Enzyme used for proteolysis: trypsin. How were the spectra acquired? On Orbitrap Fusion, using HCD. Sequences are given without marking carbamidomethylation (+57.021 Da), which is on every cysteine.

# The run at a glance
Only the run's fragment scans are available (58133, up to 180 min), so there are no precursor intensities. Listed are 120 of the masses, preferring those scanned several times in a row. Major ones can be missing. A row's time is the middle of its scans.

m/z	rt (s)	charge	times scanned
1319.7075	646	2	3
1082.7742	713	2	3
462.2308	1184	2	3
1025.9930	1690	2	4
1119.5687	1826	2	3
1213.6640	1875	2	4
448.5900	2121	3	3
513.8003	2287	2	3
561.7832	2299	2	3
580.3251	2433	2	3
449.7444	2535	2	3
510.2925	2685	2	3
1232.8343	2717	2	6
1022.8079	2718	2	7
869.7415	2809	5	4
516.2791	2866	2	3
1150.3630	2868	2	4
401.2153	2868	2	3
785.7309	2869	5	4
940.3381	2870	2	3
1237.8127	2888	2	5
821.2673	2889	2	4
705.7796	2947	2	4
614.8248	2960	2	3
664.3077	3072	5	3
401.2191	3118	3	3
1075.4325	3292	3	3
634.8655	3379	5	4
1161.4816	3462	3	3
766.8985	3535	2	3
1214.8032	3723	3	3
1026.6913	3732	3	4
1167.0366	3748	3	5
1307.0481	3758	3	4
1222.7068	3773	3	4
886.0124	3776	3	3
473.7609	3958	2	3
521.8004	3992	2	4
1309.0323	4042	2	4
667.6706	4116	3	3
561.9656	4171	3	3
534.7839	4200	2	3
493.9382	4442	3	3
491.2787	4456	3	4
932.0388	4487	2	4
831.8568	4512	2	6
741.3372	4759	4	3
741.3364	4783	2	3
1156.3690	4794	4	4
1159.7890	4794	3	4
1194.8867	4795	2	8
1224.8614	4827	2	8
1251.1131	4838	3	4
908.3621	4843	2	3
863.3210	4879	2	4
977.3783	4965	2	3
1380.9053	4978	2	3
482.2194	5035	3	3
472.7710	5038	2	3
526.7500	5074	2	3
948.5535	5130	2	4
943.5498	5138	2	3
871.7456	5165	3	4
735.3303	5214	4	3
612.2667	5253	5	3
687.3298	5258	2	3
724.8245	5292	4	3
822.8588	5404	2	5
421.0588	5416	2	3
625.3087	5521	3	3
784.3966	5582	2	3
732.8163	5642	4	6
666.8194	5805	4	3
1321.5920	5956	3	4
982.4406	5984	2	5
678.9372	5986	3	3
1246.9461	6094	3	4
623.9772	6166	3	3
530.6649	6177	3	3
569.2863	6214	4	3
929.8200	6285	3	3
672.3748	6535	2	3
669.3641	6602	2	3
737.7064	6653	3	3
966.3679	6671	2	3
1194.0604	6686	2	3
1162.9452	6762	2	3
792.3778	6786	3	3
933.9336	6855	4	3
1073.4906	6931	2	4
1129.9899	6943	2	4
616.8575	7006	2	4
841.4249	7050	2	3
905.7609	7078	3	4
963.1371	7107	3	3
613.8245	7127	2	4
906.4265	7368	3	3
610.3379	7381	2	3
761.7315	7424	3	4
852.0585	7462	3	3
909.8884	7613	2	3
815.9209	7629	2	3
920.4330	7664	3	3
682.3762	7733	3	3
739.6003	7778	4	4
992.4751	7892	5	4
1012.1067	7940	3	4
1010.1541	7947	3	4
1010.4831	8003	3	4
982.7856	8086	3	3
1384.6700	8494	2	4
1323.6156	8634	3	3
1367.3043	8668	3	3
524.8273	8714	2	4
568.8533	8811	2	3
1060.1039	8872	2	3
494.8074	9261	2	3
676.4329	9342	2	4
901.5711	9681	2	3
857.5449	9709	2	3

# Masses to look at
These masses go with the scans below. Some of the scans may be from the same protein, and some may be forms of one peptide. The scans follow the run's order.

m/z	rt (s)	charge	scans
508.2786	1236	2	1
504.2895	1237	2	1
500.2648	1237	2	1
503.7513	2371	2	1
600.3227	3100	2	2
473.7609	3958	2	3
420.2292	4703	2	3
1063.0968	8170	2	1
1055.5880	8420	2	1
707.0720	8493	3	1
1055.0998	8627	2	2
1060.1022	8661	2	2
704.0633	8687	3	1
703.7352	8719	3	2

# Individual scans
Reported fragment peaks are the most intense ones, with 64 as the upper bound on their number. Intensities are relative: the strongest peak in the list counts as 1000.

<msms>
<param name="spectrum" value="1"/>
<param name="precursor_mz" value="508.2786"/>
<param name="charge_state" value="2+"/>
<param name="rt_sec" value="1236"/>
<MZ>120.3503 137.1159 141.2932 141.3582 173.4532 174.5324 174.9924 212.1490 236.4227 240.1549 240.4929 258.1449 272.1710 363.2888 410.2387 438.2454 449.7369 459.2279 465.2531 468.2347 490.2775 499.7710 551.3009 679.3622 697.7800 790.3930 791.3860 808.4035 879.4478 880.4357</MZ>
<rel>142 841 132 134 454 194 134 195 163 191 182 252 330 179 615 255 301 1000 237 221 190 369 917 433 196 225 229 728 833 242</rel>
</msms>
First choice: K(+8)AEGAPNQGK(+8)
Assignment confidence: very high, 99%
Runners-up: none
Labelled peaks:
- y2, 212.1490
- y5, 551.3009
- y7, 679.3622
- y8, 808.4035
- y9, 879.4478
- b5, 465.2531
- y1-H2O, 137.1159
- y8-H2O, 790.3930
- y8-NH3, 791.3860
- prec-NH3^2, 499.7710

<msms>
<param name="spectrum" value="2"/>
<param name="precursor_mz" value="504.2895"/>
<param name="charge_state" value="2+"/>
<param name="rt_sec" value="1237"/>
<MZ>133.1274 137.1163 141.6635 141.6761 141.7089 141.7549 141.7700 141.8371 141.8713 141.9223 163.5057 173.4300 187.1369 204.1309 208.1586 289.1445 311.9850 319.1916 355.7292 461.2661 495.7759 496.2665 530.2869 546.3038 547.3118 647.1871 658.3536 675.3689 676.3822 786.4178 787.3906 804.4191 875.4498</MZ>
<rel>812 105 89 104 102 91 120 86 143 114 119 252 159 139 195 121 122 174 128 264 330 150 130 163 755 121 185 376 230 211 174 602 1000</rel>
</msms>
First choice: K(+4)AEGAPNQGK(+4)
Assignment confidence: very high, 99%
Runners-up: none
Labelled peaks:
- y2, 208.1586
- y5, 547.3118
- y7, 675.3689
- y8, 804.4191
- y9, 875.4498
- b5, 461.2661
- y1-H2O, 133.1274
- y3-NH3, 319.1916
- y5-NH3, 530.2869
- y8-NH3, 787.3906
- b2-NH3, 187.1369
- prec-NH3^2, 495.7759

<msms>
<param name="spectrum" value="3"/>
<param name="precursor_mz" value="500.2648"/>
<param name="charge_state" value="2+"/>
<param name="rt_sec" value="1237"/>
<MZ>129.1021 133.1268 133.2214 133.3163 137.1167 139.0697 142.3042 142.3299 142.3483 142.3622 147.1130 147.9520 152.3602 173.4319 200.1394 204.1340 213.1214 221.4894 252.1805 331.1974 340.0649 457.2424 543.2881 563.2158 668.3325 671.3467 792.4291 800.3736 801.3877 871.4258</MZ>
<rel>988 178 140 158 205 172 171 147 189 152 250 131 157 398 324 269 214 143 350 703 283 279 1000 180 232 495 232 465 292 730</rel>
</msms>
First choice: KAEGAPNQGK
Assignment confidence: very high, 99%
Runners-up: none
Labelled peaks:
- y1, 147.1130
- y2, 204.1340
- y5, 543.2881
- y7, 671.3467
- y9, 871.4258
- b2, 200.1394
- b5, 457.2424
- b7, 668.3325
- y1-H2O, 129.1021

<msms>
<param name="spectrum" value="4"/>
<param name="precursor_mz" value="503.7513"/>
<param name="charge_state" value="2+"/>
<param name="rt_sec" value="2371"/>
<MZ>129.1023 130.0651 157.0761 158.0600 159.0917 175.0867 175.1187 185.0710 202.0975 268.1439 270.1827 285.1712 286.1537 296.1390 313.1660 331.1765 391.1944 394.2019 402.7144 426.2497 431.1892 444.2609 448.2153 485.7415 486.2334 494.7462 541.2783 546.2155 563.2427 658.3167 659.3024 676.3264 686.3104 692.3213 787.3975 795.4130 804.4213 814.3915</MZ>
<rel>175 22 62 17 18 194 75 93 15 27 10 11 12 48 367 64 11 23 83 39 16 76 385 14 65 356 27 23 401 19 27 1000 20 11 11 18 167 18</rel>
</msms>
First choice: no peptide assigned

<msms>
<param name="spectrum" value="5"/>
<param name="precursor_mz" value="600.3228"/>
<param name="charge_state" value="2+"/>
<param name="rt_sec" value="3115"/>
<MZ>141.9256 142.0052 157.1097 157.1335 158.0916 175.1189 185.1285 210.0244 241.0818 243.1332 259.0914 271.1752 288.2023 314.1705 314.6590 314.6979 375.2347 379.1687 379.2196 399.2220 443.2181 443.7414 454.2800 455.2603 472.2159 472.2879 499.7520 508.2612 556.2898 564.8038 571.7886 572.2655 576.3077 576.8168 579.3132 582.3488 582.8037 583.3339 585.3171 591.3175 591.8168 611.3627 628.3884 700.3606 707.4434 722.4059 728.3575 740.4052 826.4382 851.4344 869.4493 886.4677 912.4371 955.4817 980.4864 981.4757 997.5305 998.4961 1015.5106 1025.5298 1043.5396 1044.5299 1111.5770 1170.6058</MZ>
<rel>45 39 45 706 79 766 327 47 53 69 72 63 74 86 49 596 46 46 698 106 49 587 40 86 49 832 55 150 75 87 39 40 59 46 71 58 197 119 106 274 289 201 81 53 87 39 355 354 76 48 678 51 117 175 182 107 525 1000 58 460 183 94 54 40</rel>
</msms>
First choice: ALEEERPSLR
Assignment confidence: very high, 99%
Runners-up: none
Labelled peaks:
- y1, 175.1189
- y2, 288.2023
- y3, 375.2347
- y4, 472.2879
- y5, 628.3884
- y5^2, 314.6979
- y6^2, 379.2196
- y7, 886.4677
- y7^2, 443.7414
- y8, 1015.5106
- y8^2, 508.2612
- y9^2, 564.8038
- b2, 185.1285
- b3, 314.1705
- b4, 443.2181
- b6, 728.3575
- b8, 912.4371
- b9, 1025.5298
- y1-H2O, 157.1097
- y1-NH3, 158.0916
- y2-NH3, 271.1752
- y4-H2O, 454.2800
- y4-NH3, 455.2603
- y5-NH3, 611.3627
- y6-NH3, 740.4052
- y7-NH3, 869.4493
- y8-NH3, 998.4961
- y8-NH3^2, 499.7520
- y9-NH3, 1111.5770
- y9-NH3^2, 556.2898
- a2, 157.1335
- a6, 700.3606
- a9, 997.5305
- prec-H2O^2, 591.3175
- internal EE-H2O, 241.0818
- internal LE, 243.1332
- internal EE, 259.0914
- prec-H2O^2 isotope, 591.8168

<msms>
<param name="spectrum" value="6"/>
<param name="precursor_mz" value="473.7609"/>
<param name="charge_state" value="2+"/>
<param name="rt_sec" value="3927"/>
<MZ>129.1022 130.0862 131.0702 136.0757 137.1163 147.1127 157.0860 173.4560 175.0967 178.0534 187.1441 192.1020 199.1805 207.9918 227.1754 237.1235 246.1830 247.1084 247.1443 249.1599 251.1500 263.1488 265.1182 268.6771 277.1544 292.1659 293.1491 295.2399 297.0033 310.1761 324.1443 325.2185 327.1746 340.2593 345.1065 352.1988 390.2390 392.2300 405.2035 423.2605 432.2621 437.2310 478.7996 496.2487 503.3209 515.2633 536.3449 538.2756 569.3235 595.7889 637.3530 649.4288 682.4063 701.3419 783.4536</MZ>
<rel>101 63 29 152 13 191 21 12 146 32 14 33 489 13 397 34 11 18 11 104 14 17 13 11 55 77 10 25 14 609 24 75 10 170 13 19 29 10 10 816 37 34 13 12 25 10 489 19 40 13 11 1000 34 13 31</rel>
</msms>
First choice: YTIHWVK
Assignment confidence: high, 90%
Runners-up: none
Labelled peaks:
- y1, 147.1127
- y2, 246.1830
- y3, 432.2621
- y4, 569.3235
- y5, 682.4063
- y6, 783.4536
- y6^2, 392.2300
- b2, 265.1182
- b4, 515.2633
- b5, 701.3419
- y1-H2O, 129.1022
- y1-NH3, 130.0862
- b2-H2O, 247.1084
- a2, 237.1235
- imm(Y), 136.0757

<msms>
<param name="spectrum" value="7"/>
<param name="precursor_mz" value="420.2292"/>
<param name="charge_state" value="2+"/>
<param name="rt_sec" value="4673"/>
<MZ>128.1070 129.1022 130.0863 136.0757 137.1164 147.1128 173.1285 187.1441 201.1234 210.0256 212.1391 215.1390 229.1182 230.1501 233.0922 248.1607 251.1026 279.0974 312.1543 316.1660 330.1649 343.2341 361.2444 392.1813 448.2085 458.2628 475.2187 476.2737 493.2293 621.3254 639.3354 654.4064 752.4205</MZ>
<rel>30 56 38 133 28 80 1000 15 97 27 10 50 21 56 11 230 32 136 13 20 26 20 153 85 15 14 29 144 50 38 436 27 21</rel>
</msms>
First choice: SLYDLTK
Assignment confidence: very high, 99%
Runners-up: none
Labelled peaks:
- y1, 147.1128
- y2, 248.1607
- y3, 361.2444
- y4, 476.2737
- y5, 639.3354
- y6, 752.4205
- b2, 201.1234
- y1-H2O, 129.1022
- y1-NH3, 130.0863
- y2-H2O, 230.1501
- y3-H2O, 343.2341
- y4-H2O, 458.2628
- y5-H2O, 621.3254
- a2, 173.1285
- internal LT-CO, 187.1441
- internal LT, 215.1390
- internal DL, 229.1182
- internal YD-CO, 251.1026
- internal YD, 279.0974
- internal DLT-H2O, 312.1543
- internal DLT, 330.1649
- internal LYD, 392.1813
- internal YDLT, 493.2293
- imm(Y), 136.0757

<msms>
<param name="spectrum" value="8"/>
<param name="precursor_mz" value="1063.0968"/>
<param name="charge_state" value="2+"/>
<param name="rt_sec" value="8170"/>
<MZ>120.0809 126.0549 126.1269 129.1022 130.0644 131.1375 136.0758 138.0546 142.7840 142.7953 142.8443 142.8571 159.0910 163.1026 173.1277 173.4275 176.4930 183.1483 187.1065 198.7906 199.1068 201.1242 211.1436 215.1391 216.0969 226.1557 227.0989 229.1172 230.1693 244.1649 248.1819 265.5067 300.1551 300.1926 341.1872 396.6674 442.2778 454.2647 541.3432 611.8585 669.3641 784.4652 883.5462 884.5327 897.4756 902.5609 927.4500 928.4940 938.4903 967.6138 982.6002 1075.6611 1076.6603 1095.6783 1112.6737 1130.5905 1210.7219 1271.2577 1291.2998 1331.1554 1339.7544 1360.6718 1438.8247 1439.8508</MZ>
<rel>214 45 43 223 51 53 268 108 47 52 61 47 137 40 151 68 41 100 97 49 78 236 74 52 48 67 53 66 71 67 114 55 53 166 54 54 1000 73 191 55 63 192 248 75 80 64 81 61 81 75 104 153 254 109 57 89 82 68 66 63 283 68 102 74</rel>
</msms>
First choice: not identified

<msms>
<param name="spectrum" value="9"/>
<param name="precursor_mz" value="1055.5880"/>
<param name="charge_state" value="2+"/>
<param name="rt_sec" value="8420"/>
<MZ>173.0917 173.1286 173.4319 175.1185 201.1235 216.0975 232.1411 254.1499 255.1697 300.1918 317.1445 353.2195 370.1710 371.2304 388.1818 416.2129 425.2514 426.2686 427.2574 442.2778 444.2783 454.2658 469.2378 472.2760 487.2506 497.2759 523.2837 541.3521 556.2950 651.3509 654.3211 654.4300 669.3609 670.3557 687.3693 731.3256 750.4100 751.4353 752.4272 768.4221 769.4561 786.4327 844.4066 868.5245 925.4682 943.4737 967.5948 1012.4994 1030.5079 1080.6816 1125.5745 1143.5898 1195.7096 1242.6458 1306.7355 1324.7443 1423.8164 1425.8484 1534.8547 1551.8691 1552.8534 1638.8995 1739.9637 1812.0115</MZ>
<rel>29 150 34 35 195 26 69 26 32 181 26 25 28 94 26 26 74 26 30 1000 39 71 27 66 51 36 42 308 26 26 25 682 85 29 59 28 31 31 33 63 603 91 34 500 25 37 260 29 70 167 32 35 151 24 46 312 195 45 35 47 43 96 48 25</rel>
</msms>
First choice: SLVATSQVEDLVVN(deam)LVPLGR
Assignment confidence: very high, 99%
Runners-up: none
Labelled peaks:
- y1, 175.1185
- y2, 232.1411
- y4, 442.2778
- y5, 541.3521
- y6, 654.4300
- y7, 769.4561
- y8, 868.5245
- y9, 967.5948
- y10, 1080.6816
- y11, 1195.7096
- y12, 1324.7443
- y13, 1423.8164
- y14, 1551.8691
- y15, 1638.8995
- y16, 1739.9637
- b2, 201.1235
- b3, 300.1918
- b4, 371.2304
- b5, 472.2760
- b7, 687.3693
- b8, 786.4327
- b10, 1030.5079
- b11, 1143.5898
- b12, 1242.6458
- y4-NH3, 425.2514
- y7-NH3, 752.4272
- y12-H2O, 1306.7355
- y14-NH3, 1534.8547
- b4-H2O, 353.2195
- b5-H2O, 454.2658
- b7-H2O, 669.3609
- b8-H2O, 768.4221
- b10-H2O, 1012.4994
- b11-H2O, 1125.5745
- a2, 173.1286
- internal AT, 173.0917
- internal SQ, 216.0975
- internal TSQ, 317.1445
- internal ATSQ, 388.1818
- internal TSQV, 416.2129
- internal DLVV, 427.2574

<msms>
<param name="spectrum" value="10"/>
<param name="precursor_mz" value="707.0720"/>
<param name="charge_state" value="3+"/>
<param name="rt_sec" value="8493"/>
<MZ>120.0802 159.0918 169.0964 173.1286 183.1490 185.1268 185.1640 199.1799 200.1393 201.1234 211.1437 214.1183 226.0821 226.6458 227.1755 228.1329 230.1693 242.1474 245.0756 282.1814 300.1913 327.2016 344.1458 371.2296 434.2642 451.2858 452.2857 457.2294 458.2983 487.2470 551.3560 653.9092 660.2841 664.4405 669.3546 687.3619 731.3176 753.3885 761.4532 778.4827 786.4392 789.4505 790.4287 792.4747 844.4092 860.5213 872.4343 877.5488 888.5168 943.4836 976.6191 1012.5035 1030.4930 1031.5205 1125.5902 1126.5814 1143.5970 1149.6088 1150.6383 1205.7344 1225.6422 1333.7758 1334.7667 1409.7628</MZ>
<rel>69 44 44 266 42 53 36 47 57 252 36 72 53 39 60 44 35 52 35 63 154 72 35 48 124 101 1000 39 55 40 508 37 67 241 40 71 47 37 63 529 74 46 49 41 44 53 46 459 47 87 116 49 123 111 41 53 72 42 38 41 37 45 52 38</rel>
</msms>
Relative to scan 9, this peptide measures about 9.03 Da heavier. Shared peaks include that scan's b2, b3, b4, b7, b8, b10 and b11. Shifted by that mass: that scan's y7 to 778.4827, y8 to 877.5488, y9 to 976.6191, y12 to 1333.7758.
First choice: SLVATSQVEDLVVNLVPLGR(+10)
Assignment confidence: very high, 99%
Runners-up: none
Labelled peaks:
- y1, 185.1268
- y2, 242.1474
- y4, 452.2857
- y4^2, 226.6458
- y5, 551.3560
- y6, 664.4405
- y7, 778.4827
- y8, 877.5488
- y9, 976.6191
- y12, 1333.7758
- b2, 201.1234
- b3, 300.1913
- b4, 371.2296
- b7, 687.3619
- b8, 786.4392
- b10, 1030.4930
- b11, 1143.5970
- y7-NH3, 761.4532
- y8-NH3, 860.5213
- b3-H2O, 282.1814
- b7-H2O, 669.3546
- b10-H2O, 1012.5035
- b11-H2O, 1125.5902
- b11-NH3, 1126.5814
- b12-NH3, 1225.6422
- a2, 173.1286
- internal PL-CO, 183.1490
- internal QV-CO, 200.1393
- internal PL, 211.1437
- internal VN, 214.1183
- internal QV, 228.1329
- internal ED, 245.0756
- internal VNL, 327.2016
- internal VED, 344.1458
- internal VEDL, 457.2294

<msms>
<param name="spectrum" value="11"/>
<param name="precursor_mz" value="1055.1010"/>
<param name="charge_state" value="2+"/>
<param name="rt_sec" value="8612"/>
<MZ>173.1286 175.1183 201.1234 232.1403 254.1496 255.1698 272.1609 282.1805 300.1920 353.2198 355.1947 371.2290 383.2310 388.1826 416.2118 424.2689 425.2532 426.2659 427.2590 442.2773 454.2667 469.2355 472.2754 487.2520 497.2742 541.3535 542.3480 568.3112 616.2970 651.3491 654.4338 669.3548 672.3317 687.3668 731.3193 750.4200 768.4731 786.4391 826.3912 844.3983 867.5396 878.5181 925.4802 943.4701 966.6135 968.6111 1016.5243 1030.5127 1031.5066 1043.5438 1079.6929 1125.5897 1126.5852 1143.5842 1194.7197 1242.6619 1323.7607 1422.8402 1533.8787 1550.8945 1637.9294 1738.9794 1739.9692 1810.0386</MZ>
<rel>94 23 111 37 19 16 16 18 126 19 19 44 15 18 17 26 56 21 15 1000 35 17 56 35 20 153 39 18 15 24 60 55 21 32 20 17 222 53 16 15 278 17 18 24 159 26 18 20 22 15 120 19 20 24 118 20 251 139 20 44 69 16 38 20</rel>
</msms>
Compared with scan 9, the neutral mass is about 0.97 Da lighter. The peaks in common include scan 9's b10, b11, b12, y1, y2, y4, y5 and y6. Moved by the same mass: scan 9's y7 to 768.4731, y8 to 867.5396, y9 to 966.6135, y10 to 1079.6929, y11 to 1194.7197.
First choice: SLVATSQVEDLVVNLVPLGR
Assignment confidence: very high, 99%
Runners-up: none
Labelled peaks:
- y1, 175.1183
- y2, 232.1403
- y4, 442.2773
- y5, 541.3535
- y6, 654.4338
- y7, 768.4731
- y8, 867.5396
- y9, 966.6135
- y10, 1079.6929
- y11, 1194.7197
- y12, 1323.7607
- y13, 1422.8402
- y14, 1550.8945
- y15, 1637.9294
- y16, 1738.9794
- y17, 1810.0386
- b2, 201.1234
- b3, 300.1920
- b4, 371.2290
- b5, 472.2754
- b7, 687.3668
- b8, 786.4391
- b10, 1030.5127
- b11, 1143.5842
- b12, 1242.6619
- y4-H2O, 424.2689
- y4-NH3, 425.2532
- y14-NH3, 1533.8787
- b3-H2O, 282.1805
- b4-H2O, 353.2198
- b5-H2O, 454.2667
- b7-H2O, 669.3548
- b11-H2O, 1125.5897
- a2, 173.1286
- internal VAT-H2O, 254.1496
- internal VAT, 272.1609
- internal ATSQ, 388.1826
- internal TSQV, 416.2118
- b11-H2O isotope, 1126.5852

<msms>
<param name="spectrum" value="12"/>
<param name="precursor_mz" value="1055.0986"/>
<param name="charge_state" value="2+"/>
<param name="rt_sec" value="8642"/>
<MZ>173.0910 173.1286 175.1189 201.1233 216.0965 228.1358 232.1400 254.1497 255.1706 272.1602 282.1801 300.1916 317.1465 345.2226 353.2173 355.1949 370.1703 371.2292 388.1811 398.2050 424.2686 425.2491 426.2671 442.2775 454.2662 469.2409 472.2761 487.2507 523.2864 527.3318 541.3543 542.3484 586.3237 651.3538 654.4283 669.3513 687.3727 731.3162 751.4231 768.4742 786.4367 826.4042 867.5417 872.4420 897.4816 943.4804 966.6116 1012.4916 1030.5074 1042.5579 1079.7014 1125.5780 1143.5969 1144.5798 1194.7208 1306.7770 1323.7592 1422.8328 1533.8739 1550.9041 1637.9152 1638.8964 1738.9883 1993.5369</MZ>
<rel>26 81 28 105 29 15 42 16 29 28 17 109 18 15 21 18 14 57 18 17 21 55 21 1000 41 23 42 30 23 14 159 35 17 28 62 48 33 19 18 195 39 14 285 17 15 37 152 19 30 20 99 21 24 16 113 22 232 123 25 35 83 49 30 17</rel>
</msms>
The same precursor as scan 11. Shared peaks include scan 11's y9, y10, y11, y12, y13, y14, y15 and y16.
First choice: SLVATSQVEDLVVNLVPLGR
Assignment confidence: very high, 99%
Runners-up: none
Labelled peaks:
- y1, 175.1189
- y2, 232.1400
- y3, 345.2226
- y4, 442.2775
- y6, 654.4283
- y7, 768.4742
- y8, 867.5417
- y9, 966.6116
- y10, 1079.7014
- y11, 1194.7208
- y12, 1323.7592
- y13, 1422.8328
- y14, 1550.9041
- y15, 1637.9152
- y16, 1738.9883
- b2, 201.1233
- b3, 300.1916
- b4, 371.2292
- b5, 472.2761
- b7, 687.3727
- b8, 786.4367
- b10, 1030.5074
- b11, 1143.5969
- y4-H2O, 424.2686
- y4-NH3, 425.2491
- y14-NH3, 1533.8739
- b3-H2O, 282.1801
- b4-H2O, 353.2173
- b5-H2O, 454.2662
- b7-H2O, 669.3513
- b10-H2O, 1012.4916
- b11-H2O, 1125.5780
- a2, 173.1286
- internal AT, 173.0910
- internal SQ, 216.0965
- internal QV, 228.1358
- internal VAT-H2O, 254.1497
- internal VAT, 272.1602
- internal TSQ, 317.1465
- internal ATSQ, 388.1811

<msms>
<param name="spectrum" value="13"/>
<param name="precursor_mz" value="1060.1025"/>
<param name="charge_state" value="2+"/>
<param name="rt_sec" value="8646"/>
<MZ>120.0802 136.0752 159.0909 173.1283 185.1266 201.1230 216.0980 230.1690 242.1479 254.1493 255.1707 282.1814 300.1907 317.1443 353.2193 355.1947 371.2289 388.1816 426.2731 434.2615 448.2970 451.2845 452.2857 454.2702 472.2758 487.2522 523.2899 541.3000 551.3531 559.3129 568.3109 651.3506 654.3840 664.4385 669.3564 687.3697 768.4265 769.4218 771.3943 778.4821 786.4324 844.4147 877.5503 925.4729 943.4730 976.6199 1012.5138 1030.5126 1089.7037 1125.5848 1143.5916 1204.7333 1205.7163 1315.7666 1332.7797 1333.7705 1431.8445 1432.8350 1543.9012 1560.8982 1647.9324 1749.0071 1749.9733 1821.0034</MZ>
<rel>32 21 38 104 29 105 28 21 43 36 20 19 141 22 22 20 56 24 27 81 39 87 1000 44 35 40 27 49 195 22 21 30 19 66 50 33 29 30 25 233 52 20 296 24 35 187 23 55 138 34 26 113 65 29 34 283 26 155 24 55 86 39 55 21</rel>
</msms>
The same neutral mass as scan 10, at another charge, but 3 min later. Shared peaks include that scan's y2, y4, y5, y6, y7, y8, y9 and y12.
First choice: SLVATSQVEDLVVNLVPLGR(+10)
Assignment confidence: very high, 99%
Runners-up: none
Labelled peaks:
- y1, 185.1266
- y2, 242.1479
- y4, 452.2857
- y5, 551.3531
- y6, 664.4385
- y7, 778.4821
- y8, 877.5503
- y9, 976.6199
- y10, 1089.7037
- y11, 1204.7333
- y12, 1333.7705
- y13, 1432.8350
- y14, 1560.8982
- y15, 1647.9324
- b2, 201.1230
- b3, 300.1907
- b4, 371.2289
- b5, 472.2758
- b6, 559.3129
- b7, 687.3697
- b8, 786.4324
- b10, 1030.5126
- b11, 1143.5916
- y12-H2O, 1315.7666
- b3-H2O, 282.1814
- b4-H2O, 353.2193
- b5-H2O, 454.2702
- b6-H2O, 541.3000
- b7-H2O, 669.3564
- b8-H2O, 768.4265
- b11-H2O, 1125.5848
- a2, 173.1283
- internal SQ, 216.0980
- internal TSQ, 317.1443
- internal ATSQ, 388.1816
- internal LVVN, 426.2731

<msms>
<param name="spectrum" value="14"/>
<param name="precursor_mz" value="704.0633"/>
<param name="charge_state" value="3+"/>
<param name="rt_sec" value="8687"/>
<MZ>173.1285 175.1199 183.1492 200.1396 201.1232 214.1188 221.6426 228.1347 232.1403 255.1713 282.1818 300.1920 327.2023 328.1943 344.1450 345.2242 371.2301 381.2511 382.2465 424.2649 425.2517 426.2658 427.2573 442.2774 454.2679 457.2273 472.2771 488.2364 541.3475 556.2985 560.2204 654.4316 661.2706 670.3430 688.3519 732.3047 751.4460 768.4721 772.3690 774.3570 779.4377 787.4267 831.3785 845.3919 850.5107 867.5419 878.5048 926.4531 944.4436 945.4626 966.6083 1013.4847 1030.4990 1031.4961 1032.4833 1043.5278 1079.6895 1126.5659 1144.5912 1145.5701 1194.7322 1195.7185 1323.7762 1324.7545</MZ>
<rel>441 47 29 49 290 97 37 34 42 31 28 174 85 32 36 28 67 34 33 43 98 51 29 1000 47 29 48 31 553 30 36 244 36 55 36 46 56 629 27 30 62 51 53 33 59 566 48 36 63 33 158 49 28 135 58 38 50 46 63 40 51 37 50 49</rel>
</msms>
Same neutral mass as scan 9, at another charge, but 4 min later. A modification may sit on another residue here, which would move the fragments between the two sites. Shared peaks include scan 9's b3, b4, b5, y1, y2, y4, y5 and y6.
First choice: SLVATSQ(deam)VEDLVVNLVPLGR
Assignment confidence: very high, 98%
Runners-up: none
Labelled peaks:
- y1, 175.1199
- y2, 232.1403
- y3, 345.2242
- y4, 442.2774
- y4^2, 221.6426
- y5, 541.3475
- y6, 654.4316
- y7, 768.4721
- y8, 867.5419
- y9, 966.6083
- y10, 1079.6895
- y11, 1194.7322
- y12, 1323.7762
- b2, 201.1232
- b3, 300.1920
- b4, 371.2301
- b5, 472.2771
- b7, 688.3519
- b8, 787.4267
- b10, 1031.4961
- y3-NH3, 328.1943
- y4-H2O, 424.2649
- y4-NH3, 425.2517
- y7-NH3, 751.4460
- y8-NH3, 850.5107
- b3-H2O, 282.1818
- b5-H2O, 454.2679
- b7-H2O, 670.3430
- b10-H2O, 1013.4847
- b11-H2O, 1126.5659
- a2, 173.1285
- internal NL-CO, 200.1396
- internal VN, 214.1188
- internal NL, 228.1347
- internal VNL, 327.2023
- internal VED, 344.1450
- internal DLVV, 427.2573
- internal VEDL, 457.2273

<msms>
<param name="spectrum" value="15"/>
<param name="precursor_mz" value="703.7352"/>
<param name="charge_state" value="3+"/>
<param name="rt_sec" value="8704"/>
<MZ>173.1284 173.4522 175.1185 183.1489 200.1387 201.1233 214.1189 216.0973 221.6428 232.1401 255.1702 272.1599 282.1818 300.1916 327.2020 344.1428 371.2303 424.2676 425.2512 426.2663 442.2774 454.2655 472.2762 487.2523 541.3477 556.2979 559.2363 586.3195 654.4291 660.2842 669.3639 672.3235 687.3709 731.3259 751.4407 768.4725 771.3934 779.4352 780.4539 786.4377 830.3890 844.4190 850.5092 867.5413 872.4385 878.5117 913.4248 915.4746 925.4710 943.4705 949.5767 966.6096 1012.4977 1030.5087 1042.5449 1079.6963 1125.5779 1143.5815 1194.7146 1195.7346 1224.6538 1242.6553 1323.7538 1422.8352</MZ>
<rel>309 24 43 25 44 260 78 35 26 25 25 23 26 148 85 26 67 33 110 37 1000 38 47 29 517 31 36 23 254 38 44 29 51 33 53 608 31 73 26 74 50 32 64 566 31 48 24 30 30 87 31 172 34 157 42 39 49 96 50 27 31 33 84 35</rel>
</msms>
The same neutral mass as scan 12, in a different charge state. Shared peaks include scan 12's y6, y7, y8, y9, y10, y11, y12 and y13.
First choice: SLVATSQVEDLVVNLVPLGR
Assignment confidence: very high, 99%
Runners-up: none
Labelled peaks:
- y1, 175.1185
- y2, 232.1401
- y4, 442.2774
- y4^2, 221.6428
- y5, 541.3477
- y6, 654.4291
- y7, 768.4725
- y8, 867.5413
- y9, 966.6096
- y10, 1079.6963
- y11, 1194.7146
- y12, 1323.7538
- y13, 1422.8352
- b2, 201.1233
- b3, 300.1916
- b4, 371.2303
- b5, 472.2762
- b7, 687.3709
- b8, 786.4377
- b9, 915.4746
- b10, 1030.5087
- b11, 1143.5815
- b12, 1242.6553
- y4-H2O, 424.2676
- y4-NH3, 425.2512
- y7-NH3, 751.4407
- y8-NH3, 850.5092
- y9-NH3, 949.5767
- b3-H2O, 282.1818
- b5-H2O, 454.2655
- b7-H2O, 669.3639
- b10-H2O, 1012.4977
- b11-H2O, 1125.5779
- b12-H2O, 1224.6538
- a2, 173.1284
- internal VN, 214.1189
- internal SQ, 216.0973
- internal VAT, 272.1599
- internal VNL, 327.2020
- internal VED, 344.1428

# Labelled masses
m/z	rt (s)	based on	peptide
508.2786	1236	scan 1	K(+8)AEGAPNQGK(+8)
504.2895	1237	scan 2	K(+4)AEGAPNQGK(+4)
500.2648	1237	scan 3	KAEGAPNQGK
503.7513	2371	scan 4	unknown
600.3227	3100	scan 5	ALEEERPSLR
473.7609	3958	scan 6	YTIHWVK
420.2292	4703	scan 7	SLYDLTK
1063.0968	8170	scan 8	unknown
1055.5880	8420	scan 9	SLVATSQVEDLVVN(deam)LVPLGR
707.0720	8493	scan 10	SLVATSQVEDLVVNLVPLGR(+10)
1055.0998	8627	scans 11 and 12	SLVATSQVEDLVVNLVPLGR
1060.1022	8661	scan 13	SLVATSQVEDLVVNLVPLGR(+10)
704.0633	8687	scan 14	SLVATSQ(deam)VEDLVVNLVPLGR
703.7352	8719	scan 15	SLVATSQVEDLVVNLVPLGR